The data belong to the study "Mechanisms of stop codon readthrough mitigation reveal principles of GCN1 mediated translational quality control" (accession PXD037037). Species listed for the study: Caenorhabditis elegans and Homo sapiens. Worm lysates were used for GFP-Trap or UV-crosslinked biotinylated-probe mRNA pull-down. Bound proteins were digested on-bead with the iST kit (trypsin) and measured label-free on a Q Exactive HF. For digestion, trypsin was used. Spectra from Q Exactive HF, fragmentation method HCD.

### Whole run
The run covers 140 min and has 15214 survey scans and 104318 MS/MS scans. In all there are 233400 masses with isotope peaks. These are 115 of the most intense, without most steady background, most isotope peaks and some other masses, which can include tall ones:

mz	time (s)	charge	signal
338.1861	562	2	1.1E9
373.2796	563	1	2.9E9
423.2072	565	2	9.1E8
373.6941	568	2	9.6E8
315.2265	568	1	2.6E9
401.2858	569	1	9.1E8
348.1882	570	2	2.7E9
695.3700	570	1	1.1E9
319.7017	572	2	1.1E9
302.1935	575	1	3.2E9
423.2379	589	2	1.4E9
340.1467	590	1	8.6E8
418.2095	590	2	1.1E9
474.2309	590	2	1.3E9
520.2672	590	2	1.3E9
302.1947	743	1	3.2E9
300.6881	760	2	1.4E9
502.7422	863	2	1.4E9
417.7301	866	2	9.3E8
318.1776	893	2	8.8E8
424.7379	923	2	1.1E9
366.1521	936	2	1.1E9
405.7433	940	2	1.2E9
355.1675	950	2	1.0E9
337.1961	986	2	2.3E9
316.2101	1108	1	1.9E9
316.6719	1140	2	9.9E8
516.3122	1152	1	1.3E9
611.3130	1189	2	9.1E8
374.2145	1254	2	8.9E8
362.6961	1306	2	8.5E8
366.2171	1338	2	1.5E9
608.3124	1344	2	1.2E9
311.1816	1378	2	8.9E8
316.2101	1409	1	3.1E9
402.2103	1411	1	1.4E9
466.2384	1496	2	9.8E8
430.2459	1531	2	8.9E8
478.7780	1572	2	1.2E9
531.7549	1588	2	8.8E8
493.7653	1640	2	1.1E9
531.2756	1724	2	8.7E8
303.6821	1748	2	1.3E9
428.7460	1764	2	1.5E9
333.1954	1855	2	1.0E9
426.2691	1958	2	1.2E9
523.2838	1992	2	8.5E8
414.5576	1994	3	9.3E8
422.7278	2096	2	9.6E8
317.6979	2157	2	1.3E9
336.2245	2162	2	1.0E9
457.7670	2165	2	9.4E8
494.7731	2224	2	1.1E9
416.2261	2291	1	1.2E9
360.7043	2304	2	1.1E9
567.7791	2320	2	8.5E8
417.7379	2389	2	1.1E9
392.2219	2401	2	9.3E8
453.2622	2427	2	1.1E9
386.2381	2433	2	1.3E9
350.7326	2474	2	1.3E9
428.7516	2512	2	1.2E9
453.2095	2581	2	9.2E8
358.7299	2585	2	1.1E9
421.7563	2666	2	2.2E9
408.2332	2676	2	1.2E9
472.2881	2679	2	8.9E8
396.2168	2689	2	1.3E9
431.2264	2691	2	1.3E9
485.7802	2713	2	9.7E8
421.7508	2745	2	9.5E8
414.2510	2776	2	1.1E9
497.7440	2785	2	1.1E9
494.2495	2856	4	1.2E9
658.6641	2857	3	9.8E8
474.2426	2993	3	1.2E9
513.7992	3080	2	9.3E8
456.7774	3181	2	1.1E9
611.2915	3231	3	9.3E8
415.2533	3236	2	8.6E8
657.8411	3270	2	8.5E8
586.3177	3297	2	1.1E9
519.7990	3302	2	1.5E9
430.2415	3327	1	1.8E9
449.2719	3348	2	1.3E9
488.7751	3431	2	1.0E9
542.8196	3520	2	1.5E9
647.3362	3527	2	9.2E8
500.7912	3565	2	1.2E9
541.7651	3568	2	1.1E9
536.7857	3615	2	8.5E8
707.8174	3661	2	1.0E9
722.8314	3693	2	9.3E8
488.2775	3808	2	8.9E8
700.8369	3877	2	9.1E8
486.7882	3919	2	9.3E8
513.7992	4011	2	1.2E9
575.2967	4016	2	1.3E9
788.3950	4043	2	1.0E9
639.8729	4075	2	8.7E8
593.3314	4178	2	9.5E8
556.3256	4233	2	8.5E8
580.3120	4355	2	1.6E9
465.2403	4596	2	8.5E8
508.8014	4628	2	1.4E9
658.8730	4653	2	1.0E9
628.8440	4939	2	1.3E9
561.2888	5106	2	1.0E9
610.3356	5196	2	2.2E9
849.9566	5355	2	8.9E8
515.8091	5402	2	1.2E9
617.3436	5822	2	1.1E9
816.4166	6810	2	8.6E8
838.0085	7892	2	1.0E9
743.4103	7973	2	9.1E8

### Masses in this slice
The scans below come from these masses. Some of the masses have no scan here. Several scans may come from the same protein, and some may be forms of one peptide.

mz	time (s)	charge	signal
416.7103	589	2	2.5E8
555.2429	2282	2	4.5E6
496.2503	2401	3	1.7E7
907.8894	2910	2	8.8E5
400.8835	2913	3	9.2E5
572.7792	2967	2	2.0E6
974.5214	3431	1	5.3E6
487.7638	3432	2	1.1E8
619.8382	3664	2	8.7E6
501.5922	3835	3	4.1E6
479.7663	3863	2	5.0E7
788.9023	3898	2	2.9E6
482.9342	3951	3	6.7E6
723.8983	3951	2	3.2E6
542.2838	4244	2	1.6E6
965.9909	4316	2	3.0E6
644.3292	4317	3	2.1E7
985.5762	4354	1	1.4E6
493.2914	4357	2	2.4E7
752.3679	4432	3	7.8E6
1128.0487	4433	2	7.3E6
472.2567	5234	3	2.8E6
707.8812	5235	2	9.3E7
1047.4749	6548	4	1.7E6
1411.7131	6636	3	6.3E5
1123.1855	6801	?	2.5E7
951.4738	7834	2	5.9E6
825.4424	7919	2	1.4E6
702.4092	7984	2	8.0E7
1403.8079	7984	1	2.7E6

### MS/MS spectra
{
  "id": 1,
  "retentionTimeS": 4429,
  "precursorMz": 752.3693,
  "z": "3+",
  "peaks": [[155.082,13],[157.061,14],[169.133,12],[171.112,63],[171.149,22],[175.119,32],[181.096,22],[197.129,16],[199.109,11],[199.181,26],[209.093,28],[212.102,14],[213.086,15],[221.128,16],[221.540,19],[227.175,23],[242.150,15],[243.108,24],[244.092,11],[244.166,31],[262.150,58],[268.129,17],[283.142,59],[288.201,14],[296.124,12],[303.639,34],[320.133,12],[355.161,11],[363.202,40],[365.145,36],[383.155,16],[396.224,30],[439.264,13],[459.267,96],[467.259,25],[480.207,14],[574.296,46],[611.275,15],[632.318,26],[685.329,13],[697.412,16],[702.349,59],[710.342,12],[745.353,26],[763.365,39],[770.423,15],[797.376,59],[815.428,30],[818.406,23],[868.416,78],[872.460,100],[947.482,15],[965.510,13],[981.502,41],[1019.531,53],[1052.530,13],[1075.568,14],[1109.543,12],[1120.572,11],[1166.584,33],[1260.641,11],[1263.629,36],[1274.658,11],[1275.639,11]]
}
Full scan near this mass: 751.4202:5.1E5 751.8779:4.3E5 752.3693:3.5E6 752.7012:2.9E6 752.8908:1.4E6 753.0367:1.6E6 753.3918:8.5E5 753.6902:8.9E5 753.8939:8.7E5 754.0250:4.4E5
Assigned peaks: 175.119 (y1); 199.109 (a2); 209.093 (b2-18); 288.201 (y2); 296.124 (b3-18); 363.202 (int(PPPA)); 383.155 (b4-18); 459.267 (y4); 480.207 (b5-18); 574.296 (y5); 685.329 (y6-17); 702.349 (y6); 745.353 (b8-18); 763.365 (b8); 815.428 (y7); 872.460 (y8); 1019.531 (y9); 1120.572 (y10)
Call: EPSSPPPAPTSSTFGLQDGNLR, 0.90
Protein: MICOS complex subunit MIC25 (CHCHD6, Q9BRQ6, Homo sapiens)

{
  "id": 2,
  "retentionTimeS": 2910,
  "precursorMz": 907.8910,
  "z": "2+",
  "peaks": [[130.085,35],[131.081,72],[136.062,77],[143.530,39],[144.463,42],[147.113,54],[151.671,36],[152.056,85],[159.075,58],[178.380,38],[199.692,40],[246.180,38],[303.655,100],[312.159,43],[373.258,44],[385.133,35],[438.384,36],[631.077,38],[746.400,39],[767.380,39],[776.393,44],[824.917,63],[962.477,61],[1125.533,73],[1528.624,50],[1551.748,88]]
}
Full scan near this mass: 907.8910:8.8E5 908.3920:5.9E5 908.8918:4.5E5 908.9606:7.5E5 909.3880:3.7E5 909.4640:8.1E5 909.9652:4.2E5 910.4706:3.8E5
Assigned peaks: 130.085 (y1-17); 131.081 (a2); 147.113 (y1); 159.075 (b2); 246.180 (y2); 746.400 (y6); 962.477 (y8); 1125.533 (y9); 1528.624 (y12)
Call: SAQC[Carbamidomethyl]NEYSEEEELVK, 0.99
Protein: ATP-dependent RNA helicase DHX30 (DHX30, Q7L2E3, Homo sapiens)

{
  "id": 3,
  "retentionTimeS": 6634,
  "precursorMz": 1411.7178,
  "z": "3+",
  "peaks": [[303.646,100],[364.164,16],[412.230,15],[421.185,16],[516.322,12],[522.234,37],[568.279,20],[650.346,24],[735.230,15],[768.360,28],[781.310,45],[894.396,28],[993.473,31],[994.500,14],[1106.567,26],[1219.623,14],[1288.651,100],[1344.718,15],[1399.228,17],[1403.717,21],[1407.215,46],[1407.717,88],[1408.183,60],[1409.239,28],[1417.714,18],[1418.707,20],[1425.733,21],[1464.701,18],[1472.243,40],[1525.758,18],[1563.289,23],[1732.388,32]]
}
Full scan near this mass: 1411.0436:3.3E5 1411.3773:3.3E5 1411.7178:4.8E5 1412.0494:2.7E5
Assigned peaks: 364.164 (y3); 421.185 (y4); 522.234 (y5); 568.279 (b5); 650.346 (int(PQLPVD)); 768.360 (b7); 781.310 (y8); 894.396 (y9); 993.473 (b9); 1106.567 (b10); 1288.651 (y13); 1399.228 (y26-17^2); 1403.717 (b25^2); 1407.717 (y26^2); 1417.714 (b13); 1418.707 (b13 13C); 1425.733 (y14); 1472.243 (b26^2); 1563.289 (y29^2); 1732.388 (y32^2)
Call: GPVWQEAPQLPVDPHRDTILN[Deamidated]AIEQHPVVVISGDTGC[Carbamidomethyl]GK with an M+2 precursor, 0.75 or GPVWQEAPQLPVDPHRDTILNAIEQ[Deamidated]HPVVVISGDTGC[Carbamidomethyl]GK with an M+2 precursor, 0.10
Protein: ATP-dependent RNA helicase DHX30 (DHX30, Q7L2E3, Homo sapiens)

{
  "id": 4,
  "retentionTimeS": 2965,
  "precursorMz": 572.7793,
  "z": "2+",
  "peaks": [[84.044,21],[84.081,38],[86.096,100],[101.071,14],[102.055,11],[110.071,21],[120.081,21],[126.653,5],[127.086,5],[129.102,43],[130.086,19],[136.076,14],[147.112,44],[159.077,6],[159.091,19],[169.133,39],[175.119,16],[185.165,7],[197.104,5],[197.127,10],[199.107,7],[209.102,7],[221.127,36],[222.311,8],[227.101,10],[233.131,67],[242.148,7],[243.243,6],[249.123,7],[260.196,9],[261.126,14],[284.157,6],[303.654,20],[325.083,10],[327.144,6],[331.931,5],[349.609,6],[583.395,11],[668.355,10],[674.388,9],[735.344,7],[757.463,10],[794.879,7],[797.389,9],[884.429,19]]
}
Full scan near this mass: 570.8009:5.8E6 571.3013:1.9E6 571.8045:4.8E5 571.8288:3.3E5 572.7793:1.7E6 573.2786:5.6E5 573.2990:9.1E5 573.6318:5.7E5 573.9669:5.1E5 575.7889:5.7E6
Assigned peaks: 84.044 (imm. E-18); 84.081 (imm. K-17); 86.096 (imm. L/I); 102.055 (imm. E); 120.081 (imm. F); 129.102 (y1-18); 130.086 (y1-17); 147.112 (y1); 197.127 (b2-64); 233.131 (a2); 260.196 (y2); 261.126 (b2); 284.157 (b3-64); 668.355 (y6); 797.389 (y7); 884.429 (y8)
Call: M[Oxidation]LSESSSFLK, 0.99
Protein: C1GALT1-specific chaperone 1 (C1GALT1C1, Q96EU7, Homo sapiens)

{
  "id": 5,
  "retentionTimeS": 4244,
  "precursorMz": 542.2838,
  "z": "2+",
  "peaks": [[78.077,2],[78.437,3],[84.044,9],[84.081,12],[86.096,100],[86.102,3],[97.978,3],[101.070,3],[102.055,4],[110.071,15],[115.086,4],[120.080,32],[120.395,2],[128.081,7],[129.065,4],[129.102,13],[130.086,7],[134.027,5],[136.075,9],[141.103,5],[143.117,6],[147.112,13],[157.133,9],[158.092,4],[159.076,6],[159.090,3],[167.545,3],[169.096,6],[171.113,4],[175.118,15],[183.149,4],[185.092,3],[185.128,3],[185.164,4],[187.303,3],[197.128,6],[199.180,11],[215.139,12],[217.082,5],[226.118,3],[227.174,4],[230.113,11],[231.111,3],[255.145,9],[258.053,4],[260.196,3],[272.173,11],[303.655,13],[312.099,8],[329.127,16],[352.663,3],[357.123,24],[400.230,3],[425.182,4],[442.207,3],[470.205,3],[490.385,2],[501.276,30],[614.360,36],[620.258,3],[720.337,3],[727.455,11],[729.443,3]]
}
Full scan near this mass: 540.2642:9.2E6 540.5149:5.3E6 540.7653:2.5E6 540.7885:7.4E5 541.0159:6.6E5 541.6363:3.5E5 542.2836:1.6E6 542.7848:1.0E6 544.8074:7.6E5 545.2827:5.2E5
Assigned peaks: 84.044 (imm. Q-17); 86.096 (imm. L/I); 101.070 (imm. Q); 158.092 (y1-17); 175.118 (y1); 197.128 (int(IT-18)); 199.180 (int(II-28)); 215.139 (int(IT)); 226.118 (int(QP)); 227.174 (int(II)); 230.113 (int(TQ)); 255.145 (y2-17); 258.053 (b2); 272.173 (y2); 329.127 (a3); 357.123 (b3); 400.230 (y3); 442.207 (a4); 470.205 (b4); 501.276 (y4); 614.360 (y5)
Call: C[Carbamidomethyl]N[Ammonia-loss]VIITQPR, 0.75 or something unlisted, 0.25
Protein: ATP-dependent RNA helicase DHX30 (DHX30, Q7L2E3, Homo sapiens), if the peptide is right

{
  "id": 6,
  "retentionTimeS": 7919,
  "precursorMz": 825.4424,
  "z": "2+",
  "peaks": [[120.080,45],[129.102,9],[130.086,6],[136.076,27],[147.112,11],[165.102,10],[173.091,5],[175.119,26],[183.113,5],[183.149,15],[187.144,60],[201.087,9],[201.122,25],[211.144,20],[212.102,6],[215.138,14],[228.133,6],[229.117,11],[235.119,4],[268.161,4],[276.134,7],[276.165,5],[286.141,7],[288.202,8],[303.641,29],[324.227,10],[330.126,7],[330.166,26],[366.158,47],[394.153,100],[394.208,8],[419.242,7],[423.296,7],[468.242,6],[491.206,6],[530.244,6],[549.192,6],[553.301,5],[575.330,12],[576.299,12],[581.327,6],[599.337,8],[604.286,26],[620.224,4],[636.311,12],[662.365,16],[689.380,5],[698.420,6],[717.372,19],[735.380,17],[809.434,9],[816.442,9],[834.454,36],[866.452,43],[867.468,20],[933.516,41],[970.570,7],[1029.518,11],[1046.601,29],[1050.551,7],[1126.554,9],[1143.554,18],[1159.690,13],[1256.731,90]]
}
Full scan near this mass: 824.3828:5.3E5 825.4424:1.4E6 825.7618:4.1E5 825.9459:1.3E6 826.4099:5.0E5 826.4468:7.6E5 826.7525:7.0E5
Assigned peaks: 175.119 (y1); 183.149 (int(PL-28)); 187.144 (int(LT-28)); 211.144 (int(PL)); 215.138 (int(LT)); 235.119 (int(HP)); 276.165 (y2); 324.227 (int(PLL)); 366.158 (a3); 394.153 (b3); 423.296 (int(PLLV)); 491.206 (b4); 576.299 (a5); 604.286 (b5); 636.311 (y5); 689.380 (a6); 717.372 (b6); 735.380 (y6); 816.442 (b7); 834.454 (y7); 933.516 (y8); 1046.601 (y9); 1159.690 (y10); 1256.731 (y11)
Call: C[Pyro-carbamidomethyl]LHPLLVVVSC[Carbamidomethyl]LTR, 0.70 or something unlisted, 0.30
Protein: ATP-dependent RNA helicase DHX30 (DHX30, Q7L2E3, Homo sapiens), if the peptide is right

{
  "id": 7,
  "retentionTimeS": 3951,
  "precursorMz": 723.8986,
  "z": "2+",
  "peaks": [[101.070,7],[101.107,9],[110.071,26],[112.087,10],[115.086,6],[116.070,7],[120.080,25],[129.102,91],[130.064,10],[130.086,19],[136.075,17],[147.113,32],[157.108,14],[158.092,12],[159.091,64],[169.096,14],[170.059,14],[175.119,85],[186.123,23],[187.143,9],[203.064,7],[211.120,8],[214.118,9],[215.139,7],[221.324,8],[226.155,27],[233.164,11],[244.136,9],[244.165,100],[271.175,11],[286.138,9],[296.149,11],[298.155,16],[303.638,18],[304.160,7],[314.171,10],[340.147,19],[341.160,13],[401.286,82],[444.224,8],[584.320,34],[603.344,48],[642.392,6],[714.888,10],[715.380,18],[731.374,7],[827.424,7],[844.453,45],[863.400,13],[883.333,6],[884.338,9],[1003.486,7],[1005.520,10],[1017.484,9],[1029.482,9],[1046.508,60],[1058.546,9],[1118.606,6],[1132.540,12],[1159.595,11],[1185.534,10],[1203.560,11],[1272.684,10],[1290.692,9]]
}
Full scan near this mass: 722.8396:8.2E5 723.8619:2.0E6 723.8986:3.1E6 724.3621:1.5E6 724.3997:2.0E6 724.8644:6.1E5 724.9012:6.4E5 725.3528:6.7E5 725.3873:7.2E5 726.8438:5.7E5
Assigned peaks: 112.087 (imm. R-17); 157.108 (y1-18); 158.092 (y1-17); 175.119 (y1); 211.120 (b2-17); 271.175 (y2-17); 401.286 (y3); 603.344 (y5); 642.392 (b6); 714.888 (parent-18^2); 715.380 (parent-17^2); 827.424 (b8-17); 844.453 (b8); 1005.520 (y9); 1029.482 (b10-17); 1046.508 (b10); 1118.606 (y10); 1159.595 (b11); 1272.684 (b12); 1290.692 (y12)
Call: RATISLSDSDLLR, 0.99
Protein: ATP-dependent RNA helicase DHX30 (DHX30, Q7L2E3, Homo sapiens)
Further peaks fit a co-eluting peptide: KWENGTFPGWPK, 2+, precursor 723.86. Ions: 147.113 (y1); 244.165 (y2); 444.224 (b3); 584.320 (y5); 863.400 (b7); 1017.484 (b9); 1132.540 (y10); 1203.560 (b10)

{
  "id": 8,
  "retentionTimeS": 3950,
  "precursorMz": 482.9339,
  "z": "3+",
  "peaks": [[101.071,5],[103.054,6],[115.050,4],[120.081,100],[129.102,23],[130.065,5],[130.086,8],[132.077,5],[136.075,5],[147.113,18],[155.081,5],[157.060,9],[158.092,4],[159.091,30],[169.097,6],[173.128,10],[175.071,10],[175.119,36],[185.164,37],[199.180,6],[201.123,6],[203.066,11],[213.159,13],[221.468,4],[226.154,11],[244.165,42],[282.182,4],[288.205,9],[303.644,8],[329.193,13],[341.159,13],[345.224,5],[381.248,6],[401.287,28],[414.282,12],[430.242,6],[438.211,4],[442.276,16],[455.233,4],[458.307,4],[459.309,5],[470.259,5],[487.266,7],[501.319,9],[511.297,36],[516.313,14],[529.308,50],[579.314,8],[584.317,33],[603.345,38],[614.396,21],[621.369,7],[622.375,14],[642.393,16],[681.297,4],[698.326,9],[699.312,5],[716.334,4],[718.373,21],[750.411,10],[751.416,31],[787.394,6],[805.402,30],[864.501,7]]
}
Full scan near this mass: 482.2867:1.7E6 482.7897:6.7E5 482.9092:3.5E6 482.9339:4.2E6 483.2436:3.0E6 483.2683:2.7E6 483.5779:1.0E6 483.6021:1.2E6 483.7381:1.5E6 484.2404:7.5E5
The same neutral mass as scan 7, at another charge and at about the same time. Recurring here: that scan's b6, y1, y3 and y5.
Assigned peaks: 158.092 (y1-17); 175.119 (y1); 288.205 (y2); 329.193 (b3); 401.287 (y3); 414.282 (a4); 442.276 (b4); 511.297 (b5-18); 516.313 (y4); 529.308 (b5); 603.345 (y5); 614.396 (a6); 642.393 (b6); 718.373 (y6); 787.394 (y7-18); 805.402 (y7)
Call: RATISLSDSDLLR, 0.99
Protein: ATP-dependent RNA helicase DHX30 (DHX30, Q7L2E3, Homo sapiens)
Further peaks fit a co-eluting peptide: KWENGTFPGWPK, 3+, precursor 482.91. Ions: 147.113 (y1); 244.165 (y2); 430.242 (y3); 487.266 (y4); 584.317 (y5); 716.334 (b6)

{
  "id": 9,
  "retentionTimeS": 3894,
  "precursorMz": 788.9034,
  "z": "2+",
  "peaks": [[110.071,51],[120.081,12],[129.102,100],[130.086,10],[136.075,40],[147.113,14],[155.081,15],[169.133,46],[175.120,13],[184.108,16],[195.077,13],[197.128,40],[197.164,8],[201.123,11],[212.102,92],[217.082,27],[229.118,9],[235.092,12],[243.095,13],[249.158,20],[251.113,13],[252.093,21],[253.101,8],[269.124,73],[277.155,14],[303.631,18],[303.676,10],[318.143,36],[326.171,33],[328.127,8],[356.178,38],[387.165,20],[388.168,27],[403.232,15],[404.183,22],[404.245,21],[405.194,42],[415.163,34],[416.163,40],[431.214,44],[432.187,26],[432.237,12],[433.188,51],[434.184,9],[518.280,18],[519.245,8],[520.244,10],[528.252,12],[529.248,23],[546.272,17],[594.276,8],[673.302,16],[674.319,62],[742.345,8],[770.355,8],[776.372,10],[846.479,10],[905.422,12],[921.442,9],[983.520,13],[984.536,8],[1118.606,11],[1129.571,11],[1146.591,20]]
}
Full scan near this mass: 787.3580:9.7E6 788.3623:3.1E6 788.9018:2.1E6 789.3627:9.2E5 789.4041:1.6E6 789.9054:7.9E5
Assigned peaks: 110.071 (imm. H); 120.081 (imm. F); 136.075 (imm. Y); 217.082 (y2-18); 235.092 (y2); 431.214 (y4); 594.276 (y5); 983.520 (b8); 1129.571 (b9-17); 1146.591 (b9)
Call: KIETFLNHYPVES, 0.75 or something unlisted, 0.25
Protein: ATP-dependent RNA helicase DHX30 (DHX30, Q7L2E3, Homo sapiens), if the peptide is right

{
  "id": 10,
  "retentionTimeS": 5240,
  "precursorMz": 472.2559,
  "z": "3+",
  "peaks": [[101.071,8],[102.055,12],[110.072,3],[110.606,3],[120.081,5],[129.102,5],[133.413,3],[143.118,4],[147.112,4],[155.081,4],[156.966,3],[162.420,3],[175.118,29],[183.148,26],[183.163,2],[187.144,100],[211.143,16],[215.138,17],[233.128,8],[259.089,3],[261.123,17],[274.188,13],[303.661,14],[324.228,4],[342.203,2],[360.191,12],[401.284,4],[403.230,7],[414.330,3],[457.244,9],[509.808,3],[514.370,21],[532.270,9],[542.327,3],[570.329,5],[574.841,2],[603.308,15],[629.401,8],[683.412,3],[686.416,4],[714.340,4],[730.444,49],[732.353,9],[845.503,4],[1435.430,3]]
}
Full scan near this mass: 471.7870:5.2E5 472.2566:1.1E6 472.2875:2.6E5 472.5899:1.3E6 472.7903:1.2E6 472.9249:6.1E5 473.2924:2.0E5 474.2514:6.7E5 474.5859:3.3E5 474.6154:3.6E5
Assigned peaks: 102.055 (imm. E); 175.118 (y1); 233.128 (a2); 261.123 (b2); 274.188 (y2); 324.228 (int(PLL)); 360.191 (b3); 403.230 (y3); 457.244 (b4); 532.270 (y4); 570.329 (b5); 603.308 (y5); 683.412 (b6); 714.340 (y6-18); 732.353 (y6)
Call: PYVPLLEAEEVR, 0.99
Protein: ATP-dependent RNA helicase DHX30 (DHX30, Q7L2E3, Homo sapiens)

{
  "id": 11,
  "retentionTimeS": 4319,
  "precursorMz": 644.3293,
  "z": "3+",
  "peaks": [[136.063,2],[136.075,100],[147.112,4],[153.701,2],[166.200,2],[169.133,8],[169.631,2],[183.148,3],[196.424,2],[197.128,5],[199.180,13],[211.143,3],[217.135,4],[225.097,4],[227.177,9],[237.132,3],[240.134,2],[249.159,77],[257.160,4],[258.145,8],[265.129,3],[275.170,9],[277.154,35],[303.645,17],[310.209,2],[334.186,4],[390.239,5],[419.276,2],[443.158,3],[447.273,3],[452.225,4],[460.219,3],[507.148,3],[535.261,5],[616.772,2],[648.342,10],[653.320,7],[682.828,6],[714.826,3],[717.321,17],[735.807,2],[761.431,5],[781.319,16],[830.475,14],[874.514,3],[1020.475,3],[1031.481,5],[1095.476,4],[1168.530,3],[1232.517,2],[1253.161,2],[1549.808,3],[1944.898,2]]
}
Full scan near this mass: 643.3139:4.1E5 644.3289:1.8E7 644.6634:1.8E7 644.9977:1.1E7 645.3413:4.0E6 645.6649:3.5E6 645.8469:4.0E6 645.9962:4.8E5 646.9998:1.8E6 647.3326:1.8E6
Assigned peaks: 136.075 (imm. Y); 147.112 (y1); 169.133 (int(PV-28)); 183.148 (int(LP-28)); 197.128 (int(PV)); 199.180 (int(LI-28)); 211.143 (int(LP)); 225.097 (int(HS)); 227.177 (int(LI)); 237.132 (int(VH)); 249.159 (a2); 257.160 (y2-18); 258.145 (y2-17); 275.170 (y2); 277.154 (b2); 310.209 (int(LPV)); 334.186 (int(PVH)); 390.239 (b3); 447.273 (int(LPVH)); 452.225 (int(HSNI)); 535.261 (int(PVHSN)); 616.772 (y10^2); 648.342 (int(PVHSNI)); 682.828 (y12-64^2); 714.826 (y12^2); 717.321 (y6-64); 781.319 (y6); 1031.481 (y9-64); 1095.476 (y9); 1168.530 (y10-64)
Call: YLILPVHSNIPM[Oxidation]M[Oxidation]DQK, 0.99
Protein: ATP-dependent RNA helicase DHX30 (DHX30, Q7L2E3, Homo sapiens)

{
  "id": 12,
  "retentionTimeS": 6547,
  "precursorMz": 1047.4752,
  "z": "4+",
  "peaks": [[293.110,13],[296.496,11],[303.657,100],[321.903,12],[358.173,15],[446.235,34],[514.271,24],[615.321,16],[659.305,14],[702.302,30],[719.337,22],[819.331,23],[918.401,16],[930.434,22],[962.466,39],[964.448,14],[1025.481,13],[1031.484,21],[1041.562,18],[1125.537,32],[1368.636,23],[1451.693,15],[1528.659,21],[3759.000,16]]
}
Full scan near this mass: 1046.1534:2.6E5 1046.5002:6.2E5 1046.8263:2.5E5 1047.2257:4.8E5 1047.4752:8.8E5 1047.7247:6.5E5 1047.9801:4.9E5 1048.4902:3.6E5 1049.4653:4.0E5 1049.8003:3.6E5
Assigned peaks: 358.173 (int(ASAQ)); 702.302 (b6-17); 719.337 (b6); 962.466 (y8); 1125.537 (y9); 1368.636 (y11); 1528.659 (y12)
Call: QFSENIYEAFLVGKPSDC[Carbamidomethyl]TLASAQC[Carbamidomethyl]NEYSEEEELVK with an M+2 precursor, 0.50 or something unlisted, 0.50
Protein: ATP-dependent RNA helicase DHX30 (DHX30, Q7L2E3, Homo sapiens), if the peptide is right

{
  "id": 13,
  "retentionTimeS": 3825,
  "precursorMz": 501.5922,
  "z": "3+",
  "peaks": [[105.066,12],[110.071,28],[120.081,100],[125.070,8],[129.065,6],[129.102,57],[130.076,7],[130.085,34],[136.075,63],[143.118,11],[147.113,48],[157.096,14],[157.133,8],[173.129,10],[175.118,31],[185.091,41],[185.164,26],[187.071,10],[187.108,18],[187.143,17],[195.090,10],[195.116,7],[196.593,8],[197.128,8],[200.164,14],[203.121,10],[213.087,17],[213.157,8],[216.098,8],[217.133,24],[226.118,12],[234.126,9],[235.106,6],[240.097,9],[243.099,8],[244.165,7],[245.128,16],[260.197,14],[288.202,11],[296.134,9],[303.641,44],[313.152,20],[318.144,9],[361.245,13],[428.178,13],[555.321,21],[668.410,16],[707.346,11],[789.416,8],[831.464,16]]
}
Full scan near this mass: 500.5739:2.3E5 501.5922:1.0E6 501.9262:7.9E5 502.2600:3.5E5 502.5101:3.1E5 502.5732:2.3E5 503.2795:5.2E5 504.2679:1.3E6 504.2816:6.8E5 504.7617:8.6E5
Assigned peaks: 110.071 (imm. H); 120.081 (imm. F); 129.102 (y1-18); 130.085 (y1-17); 136.075 (imm. Y); 147.113 (y1); 185.091 (a2); 213.087 (b2); 216.098 (int(SQ)); 217.133 (int(PF-28)); 226.118 (int(QP)); 245.128 (int(PF)); 260.197 (y2); 296.134 (int(GHT)); 313.152 (int(PSQ)); 361.245 (y3); 428.178 (b4); 555.321 (y5); 668.410 (y6); 831.464 (y7)
Call: DPSQPFYLGHTIK, 0.99
Protein: C1GALT1-specific chaperone 1 (C1GALT1C1, Q96EU7, Homo sapiens)

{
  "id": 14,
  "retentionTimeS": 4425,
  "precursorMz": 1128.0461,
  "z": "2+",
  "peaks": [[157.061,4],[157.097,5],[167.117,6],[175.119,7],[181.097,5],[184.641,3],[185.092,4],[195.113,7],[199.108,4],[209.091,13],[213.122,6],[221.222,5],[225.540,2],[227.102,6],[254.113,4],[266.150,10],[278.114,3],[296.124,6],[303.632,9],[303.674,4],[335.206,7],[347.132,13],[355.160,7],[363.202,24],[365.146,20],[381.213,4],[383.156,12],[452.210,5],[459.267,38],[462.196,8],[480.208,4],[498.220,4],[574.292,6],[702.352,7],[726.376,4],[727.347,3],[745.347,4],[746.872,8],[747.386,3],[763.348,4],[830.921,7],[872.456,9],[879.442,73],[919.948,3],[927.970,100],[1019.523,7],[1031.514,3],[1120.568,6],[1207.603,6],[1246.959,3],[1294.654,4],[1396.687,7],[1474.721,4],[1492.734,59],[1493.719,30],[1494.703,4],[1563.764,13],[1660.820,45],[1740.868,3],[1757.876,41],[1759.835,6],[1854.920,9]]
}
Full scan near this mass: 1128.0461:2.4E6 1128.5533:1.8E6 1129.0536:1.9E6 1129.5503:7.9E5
Same neutral mass as scan 1, at another charge and at about the same time. Recurring here: scan 1's b8, y1, y4, y5, y6, y8, y9 and y10.
Assigned peaks: 157.097 (int(PS-28)); 167.117 (int(PP-28)); 175.119 (y1); 185.092 (int(PS)); 195.113 (int(PP)); 199.108 (a2); 209.091 (b2-18); 227.102 (b2); 266.150 (int(PPA)); 296.124 (b3-18); 363.202 (int(PPPA)); 383.156 (b4-18); 459.267 (y4); 480.208 (b5-18); 498.220 (b5); 574.292 (y5); 702.352 (y6); 745.347 (b8-18); 746.872 (y14^2); 763.348 (b8); 830.921 (y16^2); 872.456 (y8); 879.442 (y17^2); 927.970 (y18^2); 1019.523 (y9); 1120.568 (y10); 1207.603 (y11); 1474.721 (y14-18); 1492.734 (y14); 1563.764 (y15); 1660.820 (y16); 1740.868 (y17-17); 1757.876 (y17); 1854.920 (y18)
Call: EPSSPPPAPTSSTFGLQDGNLR, 0.99
Protein: MICOS complex subunit MIC25 (CHCHD6, Q9BRQ6, Homo sapiens)

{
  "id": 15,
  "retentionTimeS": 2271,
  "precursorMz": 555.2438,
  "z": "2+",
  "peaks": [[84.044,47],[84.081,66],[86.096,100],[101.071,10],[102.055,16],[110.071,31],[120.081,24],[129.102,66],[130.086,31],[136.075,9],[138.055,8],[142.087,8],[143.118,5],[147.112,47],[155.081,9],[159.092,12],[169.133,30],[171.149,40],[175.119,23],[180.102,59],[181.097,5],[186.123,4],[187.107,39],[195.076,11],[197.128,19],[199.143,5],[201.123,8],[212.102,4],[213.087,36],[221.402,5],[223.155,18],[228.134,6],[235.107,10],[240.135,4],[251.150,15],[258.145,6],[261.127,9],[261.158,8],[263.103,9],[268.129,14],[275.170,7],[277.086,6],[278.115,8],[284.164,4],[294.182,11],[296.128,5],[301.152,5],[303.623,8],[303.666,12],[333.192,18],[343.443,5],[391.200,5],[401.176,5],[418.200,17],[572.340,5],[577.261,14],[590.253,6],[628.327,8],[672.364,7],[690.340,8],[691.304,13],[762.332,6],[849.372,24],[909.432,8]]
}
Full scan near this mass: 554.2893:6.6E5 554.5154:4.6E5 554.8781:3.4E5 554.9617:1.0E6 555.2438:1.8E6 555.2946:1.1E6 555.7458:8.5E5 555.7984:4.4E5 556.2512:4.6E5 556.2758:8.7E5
Assigned peaks: 84.044 (imm. E-18); 86.096 (imm. L/I); 102.055 (imm. E); 175.119 (y1); 197.128 (b2-64); 261.127 (b2); 401.176 (y3-17); 418.200 (y3); 577.261 (b6); 590.253 (y5); 691.304 (y6); 762.332 (y7); 849.372 (y8)
Call: LM[Oxidation]SATGDNER, 0.85 or something unlisted, 0.15
Protein: ATP-dependent RNA helicase DHX30 (DHX30, Q7L2E3, Homo sapiens)

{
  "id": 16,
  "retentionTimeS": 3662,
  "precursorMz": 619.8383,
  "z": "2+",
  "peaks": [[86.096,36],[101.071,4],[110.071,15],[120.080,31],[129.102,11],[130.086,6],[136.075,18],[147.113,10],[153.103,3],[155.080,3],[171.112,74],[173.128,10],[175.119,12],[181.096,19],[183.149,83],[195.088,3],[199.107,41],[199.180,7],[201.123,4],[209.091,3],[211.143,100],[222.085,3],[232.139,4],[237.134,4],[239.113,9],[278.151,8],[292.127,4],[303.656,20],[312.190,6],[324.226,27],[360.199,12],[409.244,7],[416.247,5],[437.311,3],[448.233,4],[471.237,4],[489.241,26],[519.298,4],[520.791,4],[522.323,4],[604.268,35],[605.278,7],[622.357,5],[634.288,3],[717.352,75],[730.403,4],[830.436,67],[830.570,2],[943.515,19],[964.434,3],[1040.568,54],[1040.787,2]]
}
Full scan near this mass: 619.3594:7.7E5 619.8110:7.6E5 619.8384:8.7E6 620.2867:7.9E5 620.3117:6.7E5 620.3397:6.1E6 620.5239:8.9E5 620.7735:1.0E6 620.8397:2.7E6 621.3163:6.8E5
Assigned peaks: 86.096 (imm. L/I); 101.071 (imm. Q); 171.112 (a2); 175.119 (y1); 181.096 (b2-18); 183.149 (int(PL-28)); 199.107 (b2); 211.143 (int(PL)); 232.139 (y2); 278.151 (b3-18); 312.190 (int(TPL)); 324.226 (int(PLI)); 360.199 (y3); 409.244 (b4); 437.311 (int(PLIL)); 489.241 (y4); 520.791 (y9^2); 522.323 (b5); 604.268 (y5); 717.352 (y6); 830.436 (y7); 943.515 (y8); 1040.568 (y9)
Call: PTPLILDEQGR, 0.99
Protein: U4/U6 small nuclear ribonucleoprotein Prp3 (PRPF3, O43395, Homo sapiens)

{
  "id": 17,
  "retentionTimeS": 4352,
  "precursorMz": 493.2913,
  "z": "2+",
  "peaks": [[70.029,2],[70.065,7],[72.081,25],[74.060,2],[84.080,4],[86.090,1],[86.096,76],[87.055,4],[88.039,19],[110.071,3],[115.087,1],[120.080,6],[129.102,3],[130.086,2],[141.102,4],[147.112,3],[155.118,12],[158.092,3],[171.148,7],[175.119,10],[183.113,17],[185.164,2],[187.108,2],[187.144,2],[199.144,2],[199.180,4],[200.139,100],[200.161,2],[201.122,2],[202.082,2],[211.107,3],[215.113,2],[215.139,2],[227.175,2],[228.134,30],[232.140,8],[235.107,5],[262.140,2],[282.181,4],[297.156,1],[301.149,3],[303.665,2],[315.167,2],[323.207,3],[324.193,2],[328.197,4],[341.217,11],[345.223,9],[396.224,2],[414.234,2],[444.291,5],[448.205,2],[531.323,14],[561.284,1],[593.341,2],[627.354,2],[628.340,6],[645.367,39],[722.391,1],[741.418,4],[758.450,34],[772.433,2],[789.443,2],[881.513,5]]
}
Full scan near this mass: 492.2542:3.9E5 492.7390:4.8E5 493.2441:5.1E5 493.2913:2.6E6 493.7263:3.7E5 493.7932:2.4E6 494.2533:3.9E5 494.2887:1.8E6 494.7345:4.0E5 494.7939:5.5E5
Assigned peaks: 72.081 (imm. V); 86.096 (imm. L/I); 87.055 (a1); 158.092 (y1-17); 175.119 (y1); 187.108 (int(SV)); 199.180 (int(LL-28)); 200.139 (a2); 202.082 (int(NS)); 211.107 (b2-17); 215.113 (y2-17); 227.175 (int(LL)); 228.134 (b2); 232.140 (y2); 297.156 (int(LNS-18)); 301.149 (int(NSV)); 315.167 (int(LNS)); 323.207 (b3-18); 324.193 (b3-17); 328.197 (y3-17); 341.217 (b3); 345.223 (y3); 414.234 (int(LNSV)); 444.291 (y4); 531.323 (y5); 627.354 (y6-18); 628.340 (y6-17); 645.367 (y6); 741.418 (y7-17); 758.450 (y7)
Call: NLLNSVIGR, 0.99
Protein: ATP-dependent RNA helicase DHX30 (DHX30, Q7L2E3, Homo sapiens)

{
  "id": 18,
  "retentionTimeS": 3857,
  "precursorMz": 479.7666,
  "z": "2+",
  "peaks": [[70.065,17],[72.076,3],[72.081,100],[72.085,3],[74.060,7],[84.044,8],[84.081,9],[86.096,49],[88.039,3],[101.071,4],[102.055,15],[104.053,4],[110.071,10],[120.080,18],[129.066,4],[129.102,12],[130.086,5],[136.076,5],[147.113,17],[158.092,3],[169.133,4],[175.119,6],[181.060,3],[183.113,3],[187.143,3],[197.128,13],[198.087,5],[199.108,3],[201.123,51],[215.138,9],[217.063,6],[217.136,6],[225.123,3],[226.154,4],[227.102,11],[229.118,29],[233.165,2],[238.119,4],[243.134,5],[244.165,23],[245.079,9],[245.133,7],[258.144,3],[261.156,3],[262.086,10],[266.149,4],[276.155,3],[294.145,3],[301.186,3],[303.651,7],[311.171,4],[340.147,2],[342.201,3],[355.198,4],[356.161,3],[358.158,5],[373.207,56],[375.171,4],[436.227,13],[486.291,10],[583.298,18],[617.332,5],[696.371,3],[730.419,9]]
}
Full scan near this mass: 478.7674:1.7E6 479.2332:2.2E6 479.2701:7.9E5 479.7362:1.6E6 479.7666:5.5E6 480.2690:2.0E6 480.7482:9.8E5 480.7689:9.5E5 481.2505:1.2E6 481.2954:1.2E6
Assigned peaks: 70.065 (imm. P); 72.081 (imm. V); 84.044 (imm. E-18); 84.081 (imm. K-17); 86.096 (imm. L/I); 102.055 (imm. E); 104.053 (imm. M); 129.102 (y1-18); 130.086 (y1-17); 147.113 (y1); 199.108 (int(PE-28)); 201.123 (a2); 215.138 (int(EL-28)); 217.136 (int(LM-28)); 225.123 (int(EL-18)); 227.102 (int(PE)); 229.118 (b2); 243.134 (int(EL)); 245.133 (int(LM)); 258.144 (y2-18); 276.155 (y2); 342.201 (b3); 355.198 (y3-18); 373.207 (y3); 486.291 (y4); 617.332 (y5); 730.419 (y6)
Call: VELMLPEK, 0.99
Protein: Mitochondrial pyruvate carrier 2 (MPC2, O95563, Homo sapiens)

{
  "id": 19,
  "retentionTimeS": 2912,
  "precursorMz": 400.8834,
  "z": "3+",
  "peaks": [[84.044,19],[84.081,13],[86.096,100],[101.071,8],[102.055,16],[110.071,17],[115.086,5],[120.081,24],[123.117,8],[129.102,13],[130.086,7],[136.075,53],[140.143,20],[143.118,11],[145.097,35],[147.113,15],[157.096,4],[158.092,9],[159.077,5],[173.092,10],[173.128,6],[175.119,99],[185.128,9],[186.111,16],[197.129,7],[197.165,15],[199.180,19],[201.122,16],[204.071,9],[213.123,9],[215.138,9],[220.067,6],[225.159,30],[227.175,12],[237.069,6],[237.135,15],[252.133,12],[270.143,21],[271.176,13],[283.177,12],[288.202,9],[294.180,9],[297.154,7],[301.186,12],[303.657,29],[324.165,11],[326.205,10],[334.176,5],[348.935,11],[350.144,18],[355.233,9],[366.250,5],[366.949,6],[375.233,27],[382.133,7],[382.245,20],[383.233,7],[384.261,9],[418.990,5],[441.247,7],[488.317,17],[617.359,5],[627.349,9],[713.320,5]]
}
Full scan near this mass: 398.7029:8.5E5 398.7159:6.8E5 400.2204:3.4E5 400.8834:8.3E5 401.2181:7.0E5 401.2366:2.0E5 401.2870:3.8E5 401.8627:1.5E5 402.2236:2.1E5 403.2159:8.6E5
Assigned peaks: 84.044 (imm. E-18); 86.096 (imm. L/I); 102.055 (imm. E); 110.071 (imm. H); 136.075 (imm. Y); 158.092 (y1-17); 175.119 (y1); 237.135 (b2); 271.176 (y2-17); 288.202 (y2); 324.165 (b3); 375.233 (y3); 488.317 (y4); 617.359 (y5); 713.320 (b6)
Call: VHSPYEISIR, 0.99
Protein: Synaptosomal-associated protein 47 (SNAP47, Q5SQN1, Homo sapiens)

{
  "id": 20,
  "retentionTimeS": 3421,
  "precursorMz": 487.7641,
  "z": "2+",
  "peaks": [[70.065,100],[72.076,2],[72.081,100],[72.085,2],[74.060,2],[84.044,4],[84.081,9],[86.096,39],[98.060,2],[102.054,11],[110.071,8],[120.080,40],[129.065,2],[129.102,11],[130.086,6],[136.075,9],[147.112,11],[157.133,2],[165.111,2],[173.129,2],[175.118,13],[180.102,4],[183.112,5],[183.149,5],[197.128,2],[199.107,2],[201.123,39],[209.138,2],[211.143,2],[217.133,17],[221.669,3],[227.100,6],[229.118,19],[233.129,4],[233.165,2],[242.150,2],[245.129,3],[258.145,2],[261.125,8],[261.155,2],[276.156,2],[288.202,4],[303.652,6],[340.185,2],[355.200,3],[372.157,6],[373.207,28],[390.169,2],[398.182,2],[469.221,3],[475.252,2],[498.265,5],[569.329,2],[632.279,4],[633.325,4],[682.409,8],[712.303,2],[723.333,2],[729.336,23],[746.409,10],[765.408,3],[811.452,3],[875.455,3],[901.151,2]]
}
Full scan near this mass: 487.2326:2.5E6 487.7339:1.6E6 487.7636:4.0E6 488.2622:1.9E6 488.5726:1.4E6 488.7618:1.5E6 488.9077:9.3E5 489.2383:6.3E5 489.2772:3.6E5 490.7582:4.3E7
Compared with scan 18, the neutral mass is about 16.00 Da heavier. Recurring here: scan 18's b2, y1, y2 and y3. Shifted by that mass: scan 18's y5 to 633.325, y6 to 746.409.
Assigned peaks: 70.065 (imm. P); 72.081 (imm. V); 84.044 (imm. E-18); 84.081 (imm. K-17); 86.096 (imm. L/I); 102.054 (imm. E); 129.102 (y1-18); 130.086 (y1-17); 147.112 (y1); 183.149 (int(LP-28)); 199.107 (int(PE-28)); 201.123 (a2); 211.143 (int(LP)); 227.100 (int(PE)); 229.118 (b2); 233.129 (int(LM[Oxidation]-28)); 258.145 (y2-18); 261.125 (int(LM[Oxidation])); 276.156 (y2); 340.185 (int(LPE)); 355.200 (y3-18); 372.157 (int(ELM[Oxidation]-18)); 373.207 (y3); 390.169 (int(ELM[Oxidation])); 569.329 (y5-64); 633.325 (y5); 682.409 (y6-64); 746.409 (y6); 811.452 (y7-64); 875.455 (y7)
Call: VELM[Oxidation]LPEK, 0.99
Protein: Mitochondrial pyruvate carrier 2 (MPC2, O95563, Homo sapiens)

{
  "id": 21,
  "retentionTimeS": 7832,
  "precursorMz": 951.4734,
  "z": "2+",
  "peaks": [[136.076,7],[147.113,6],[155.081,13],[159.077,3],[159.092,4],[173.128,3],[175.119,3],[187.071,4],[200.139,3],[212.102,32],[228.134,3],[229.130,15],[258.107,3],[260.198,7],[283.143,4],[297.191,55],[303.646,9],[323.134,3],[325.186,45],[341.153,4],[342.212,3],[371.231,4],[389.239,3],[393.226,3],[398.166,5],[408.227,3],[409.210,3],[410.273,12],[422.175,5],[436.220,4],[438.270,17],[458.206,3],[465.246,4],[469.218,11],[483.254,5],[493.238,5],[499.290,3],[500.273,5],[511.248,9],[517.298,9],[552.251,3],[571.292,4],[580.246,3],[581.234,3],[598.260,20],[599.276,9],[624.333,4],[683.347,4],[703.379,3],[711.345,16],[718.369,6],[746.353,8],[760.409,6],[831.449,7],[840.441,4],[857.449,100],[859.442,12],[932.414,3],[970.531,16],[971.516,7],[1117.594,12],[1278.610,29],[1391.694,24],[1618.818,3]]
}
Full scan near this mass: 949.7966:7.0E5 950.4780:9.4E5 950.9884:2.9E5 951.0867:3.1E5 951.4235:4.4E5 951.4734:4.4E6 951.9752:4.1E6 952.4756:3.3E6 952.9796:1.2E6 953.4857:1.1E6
Assigned peaks: -
Call: no reliable match

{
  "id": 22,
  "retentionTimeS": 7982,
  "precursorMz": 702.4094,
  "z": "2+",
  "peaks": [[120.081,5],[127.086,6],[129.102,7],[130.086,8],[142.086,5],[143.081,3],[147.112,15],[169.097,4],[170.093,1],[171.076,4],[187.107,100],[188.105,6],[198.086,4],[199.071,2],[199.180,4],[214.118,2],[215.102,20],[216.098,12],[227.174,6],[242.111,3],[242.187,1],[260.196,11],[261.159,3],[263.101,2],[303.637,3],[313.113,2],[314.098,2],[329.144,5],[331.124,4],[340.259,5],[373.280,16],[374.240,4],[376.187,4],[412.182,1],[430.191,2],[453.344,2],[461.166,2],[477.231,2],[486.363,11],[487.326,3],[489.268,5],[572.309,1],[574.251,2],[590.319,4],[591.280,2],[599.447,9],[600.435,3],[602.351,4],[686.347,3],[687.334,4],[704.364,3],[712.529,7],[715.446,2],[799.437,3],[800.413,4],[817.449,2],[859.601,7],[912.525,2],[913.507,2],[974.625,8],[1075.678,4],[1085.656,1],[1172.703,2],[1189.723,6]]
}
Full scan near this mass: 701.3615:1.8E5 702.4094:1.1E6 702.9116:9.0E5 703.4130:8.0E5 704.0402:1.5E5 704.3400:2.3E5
Assigned peaks: 120.081 (imm. F); 129.102 (y1-18); 130.086 (y1-17); 147.112 (y1); 187.107 (a2); 198.086 (int(NT-18)); 199.180 (int(LL-28)); 214.118 (int(VN)); 215.102 (b2); 216.098 (int(NT)); 227.174 (int(LL)); 242.187 (y2-18); 260.196 (y2); 261.159 (int(FL)); 263.101 (int(DF)); 313.113 (int(NTD-18)); 329.144 (b3); 331.124 (int(NTD)); 340.259 (int(LLI)); 373.280 (y3); 374.240 (int(FLL)); 376.187 (int(DFL)); 412.182 (b4-18); 430.191 (b4); 453.344 (int(LLIL)); 477.231 (int(TDFL)); 486.363 (y4); 487.326 (int(FLLI)); 489.268 (int(DFLL)); 599.447 (y5); 712.529 (y6); 859.601 (y7); 974.625 (y8); 1075.678 (y9); 1189.723 (y10)
Call: DVNTDFLLILLK, 0.99
Protein: ATP-dependent RNA helicase DHX30 (DHX30, Q7L2E3, Homo sapiens)

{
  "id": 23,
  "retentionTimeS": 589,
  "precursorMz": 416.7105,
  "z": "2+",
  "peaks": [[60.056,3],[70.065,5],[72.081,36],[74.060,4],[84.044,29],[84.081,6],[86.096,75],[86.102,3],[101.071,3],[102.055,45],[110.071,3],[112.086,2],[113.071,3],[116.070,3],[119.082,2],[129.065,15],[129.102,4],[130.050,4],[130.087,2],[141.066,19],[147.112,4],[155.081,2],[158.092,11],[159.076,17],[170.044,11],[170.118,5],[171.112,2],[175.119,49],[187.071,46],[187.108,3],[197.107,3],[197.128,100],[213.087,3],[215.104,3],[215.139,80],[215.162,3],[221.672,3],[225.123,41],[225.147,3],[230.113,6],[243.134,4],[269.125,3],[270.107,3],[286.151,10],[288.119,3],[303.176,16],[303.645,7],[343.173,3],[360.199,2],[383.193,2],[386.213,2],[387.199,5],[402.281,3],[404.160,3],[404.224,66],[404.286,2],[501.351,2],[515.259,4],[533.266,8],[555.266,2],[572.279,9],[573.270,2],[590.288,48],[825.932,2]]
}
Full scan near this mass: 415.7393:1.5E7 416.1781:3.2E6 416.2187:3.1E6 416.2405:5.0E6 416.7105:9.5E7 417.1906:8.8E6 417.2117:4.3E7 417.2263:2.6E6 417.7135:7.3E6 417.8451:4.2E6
Assigned peaks: 74.060 (imm. T); 84.044 (imm. E-18); 86.096 (imm. L/I); 101.071 (imm. Q); 102.055 (a1); 112.086 (imm. R-17); 158.092 (y1-17); 159.076 (int(GE-28)); 171.112 (int(LG)); 175.119 (y1); 187.071 (int(GE)); 215.139 (a2); 225.123 (b2-18); 230.113 (int(TQ)); 243.134 (b2); 270.107 (int(GET-18)); 286.151 (y2-17); 288.119 (int(GET)); 303.176 (y2); 386.213 (y3-18); 387.199 (y3-17); 404.224 (y3); 515.259 (y4-18); 533.266 (y4); 572.279 (y5-18); 590.288 (y5)
Call: ELGETQR, 0.99
Protein: ATP-dependent RNA helicase DHX30 (DHX30, Q7L2E3, Homo sapiens)

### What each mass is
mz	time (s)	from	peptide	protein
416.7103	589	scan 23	ELGETQR	DHX30
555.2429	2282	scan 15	LM[Oxidation]SATGDNER	DHX30
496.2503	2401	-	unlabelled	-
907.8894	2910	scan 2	SAQC[Carbamidomethyl]NEYSEEEELVK	DHX30
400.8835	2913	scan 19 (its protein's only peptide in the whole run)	VHSPYEISIR	SNAP47 (rests on one peptide)
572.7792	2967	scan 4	M[Oxidation]LSESSSFLK	C1GALT1C1
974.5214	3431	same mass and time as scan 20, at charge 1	VELM[Oxidation]LPEK	MPC2
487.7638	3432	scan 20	VELM[Oxidation]LPEK	MPC2
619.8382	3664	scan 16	PTPLILDEQGR	PRPF3
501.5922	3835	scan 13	DPSQPFYLGHTIK	C1GALT1C1
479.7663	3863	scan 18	VELMLPEK	MPC2
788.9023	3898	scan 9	KIETFLNHYPVES (uncertain)	DHX30, if the peptide is right
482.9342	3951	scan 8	RATISLSDSDLLR	DHX30
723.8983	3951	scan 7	RATISLSDSDLLR	DHX30
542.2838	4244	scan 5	C[Carbamidomethyl]N[Ammonia-loss]VIITQPR (uncertain)	DHX30, if the peptide is right
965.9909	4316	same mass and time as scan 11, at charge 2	YLILPVHSNIPM[Oxidation]M[Oxidation]DQK	DHX30
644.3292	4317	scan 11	YLILPVHSNIPM[Oxidation]M[Oxidation]DQK	DHX30
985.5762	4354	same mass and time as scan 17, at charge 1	NLLNSVIGR	DHX30
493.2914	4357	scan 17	NLLNSVIGR	DHX30
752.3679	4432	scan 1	EPSSPPPAPTSSTFGLQDGNLR	CHCHD6
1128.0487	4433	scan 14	EPSSPPPAPTSSTFGLQDGNLR	CHCHD6
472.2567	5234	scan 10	PYVPLLEAEEVR	DHX30
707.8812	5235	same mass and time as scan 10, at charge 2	PYVPLLEAEEVR	DHX30
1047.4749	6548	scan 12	QFSENIYEAFLVGKPSDC[Carbamidomethyl]TLASAQC[Carbamidomethyl]NEYSEEEELVK with an M+2 precursor (uncertain)	DHX30, if the peptide is right
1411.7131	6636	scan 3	GPVWQEAPQLPVDPHRDTILN[Deamidated]AIEQHPVVVISGDTGC[Carbamidomethyl]GK with an M+2 precursor (uncertain)	DHX30
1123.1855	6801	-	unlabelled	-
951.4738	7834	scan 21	unlabelled	-
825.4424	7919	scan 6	C[Pyro-carbamidomethyl]LHPLLVVVSC[Carbamidomethyl]LTR (uncertain)	DHX30, if the peptide is right
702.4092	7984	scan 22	DVNTDFLLILLK	DHX30
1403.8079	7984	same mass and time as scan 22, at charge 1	DVNTDFLLILLK	DHX30

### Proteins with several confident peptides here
- Scans 2, 3, 7, 8, 10, 11, 15, 17, 22 and 23: 9 peptides of ATP-dependent RNA helicase DHX30 (DHX30, Q7L2E3, Homo sapiens). These scans cover residues 55-63, 337-343, 401-412, 425-463, 565-576, 589-598, 699-714, 1002-1016 and 1115-1127 of its 1194 residues. Scans 5, 6, 9 and 12 may belong here too.
- Scans 4 and 13: 2 peptides of C1GALT1-specific chaperone 1 (C1GALT1C1, Q96EU7, Homo sapiens). These scans cover residues 1-10 and 162-174 of its 318 residues.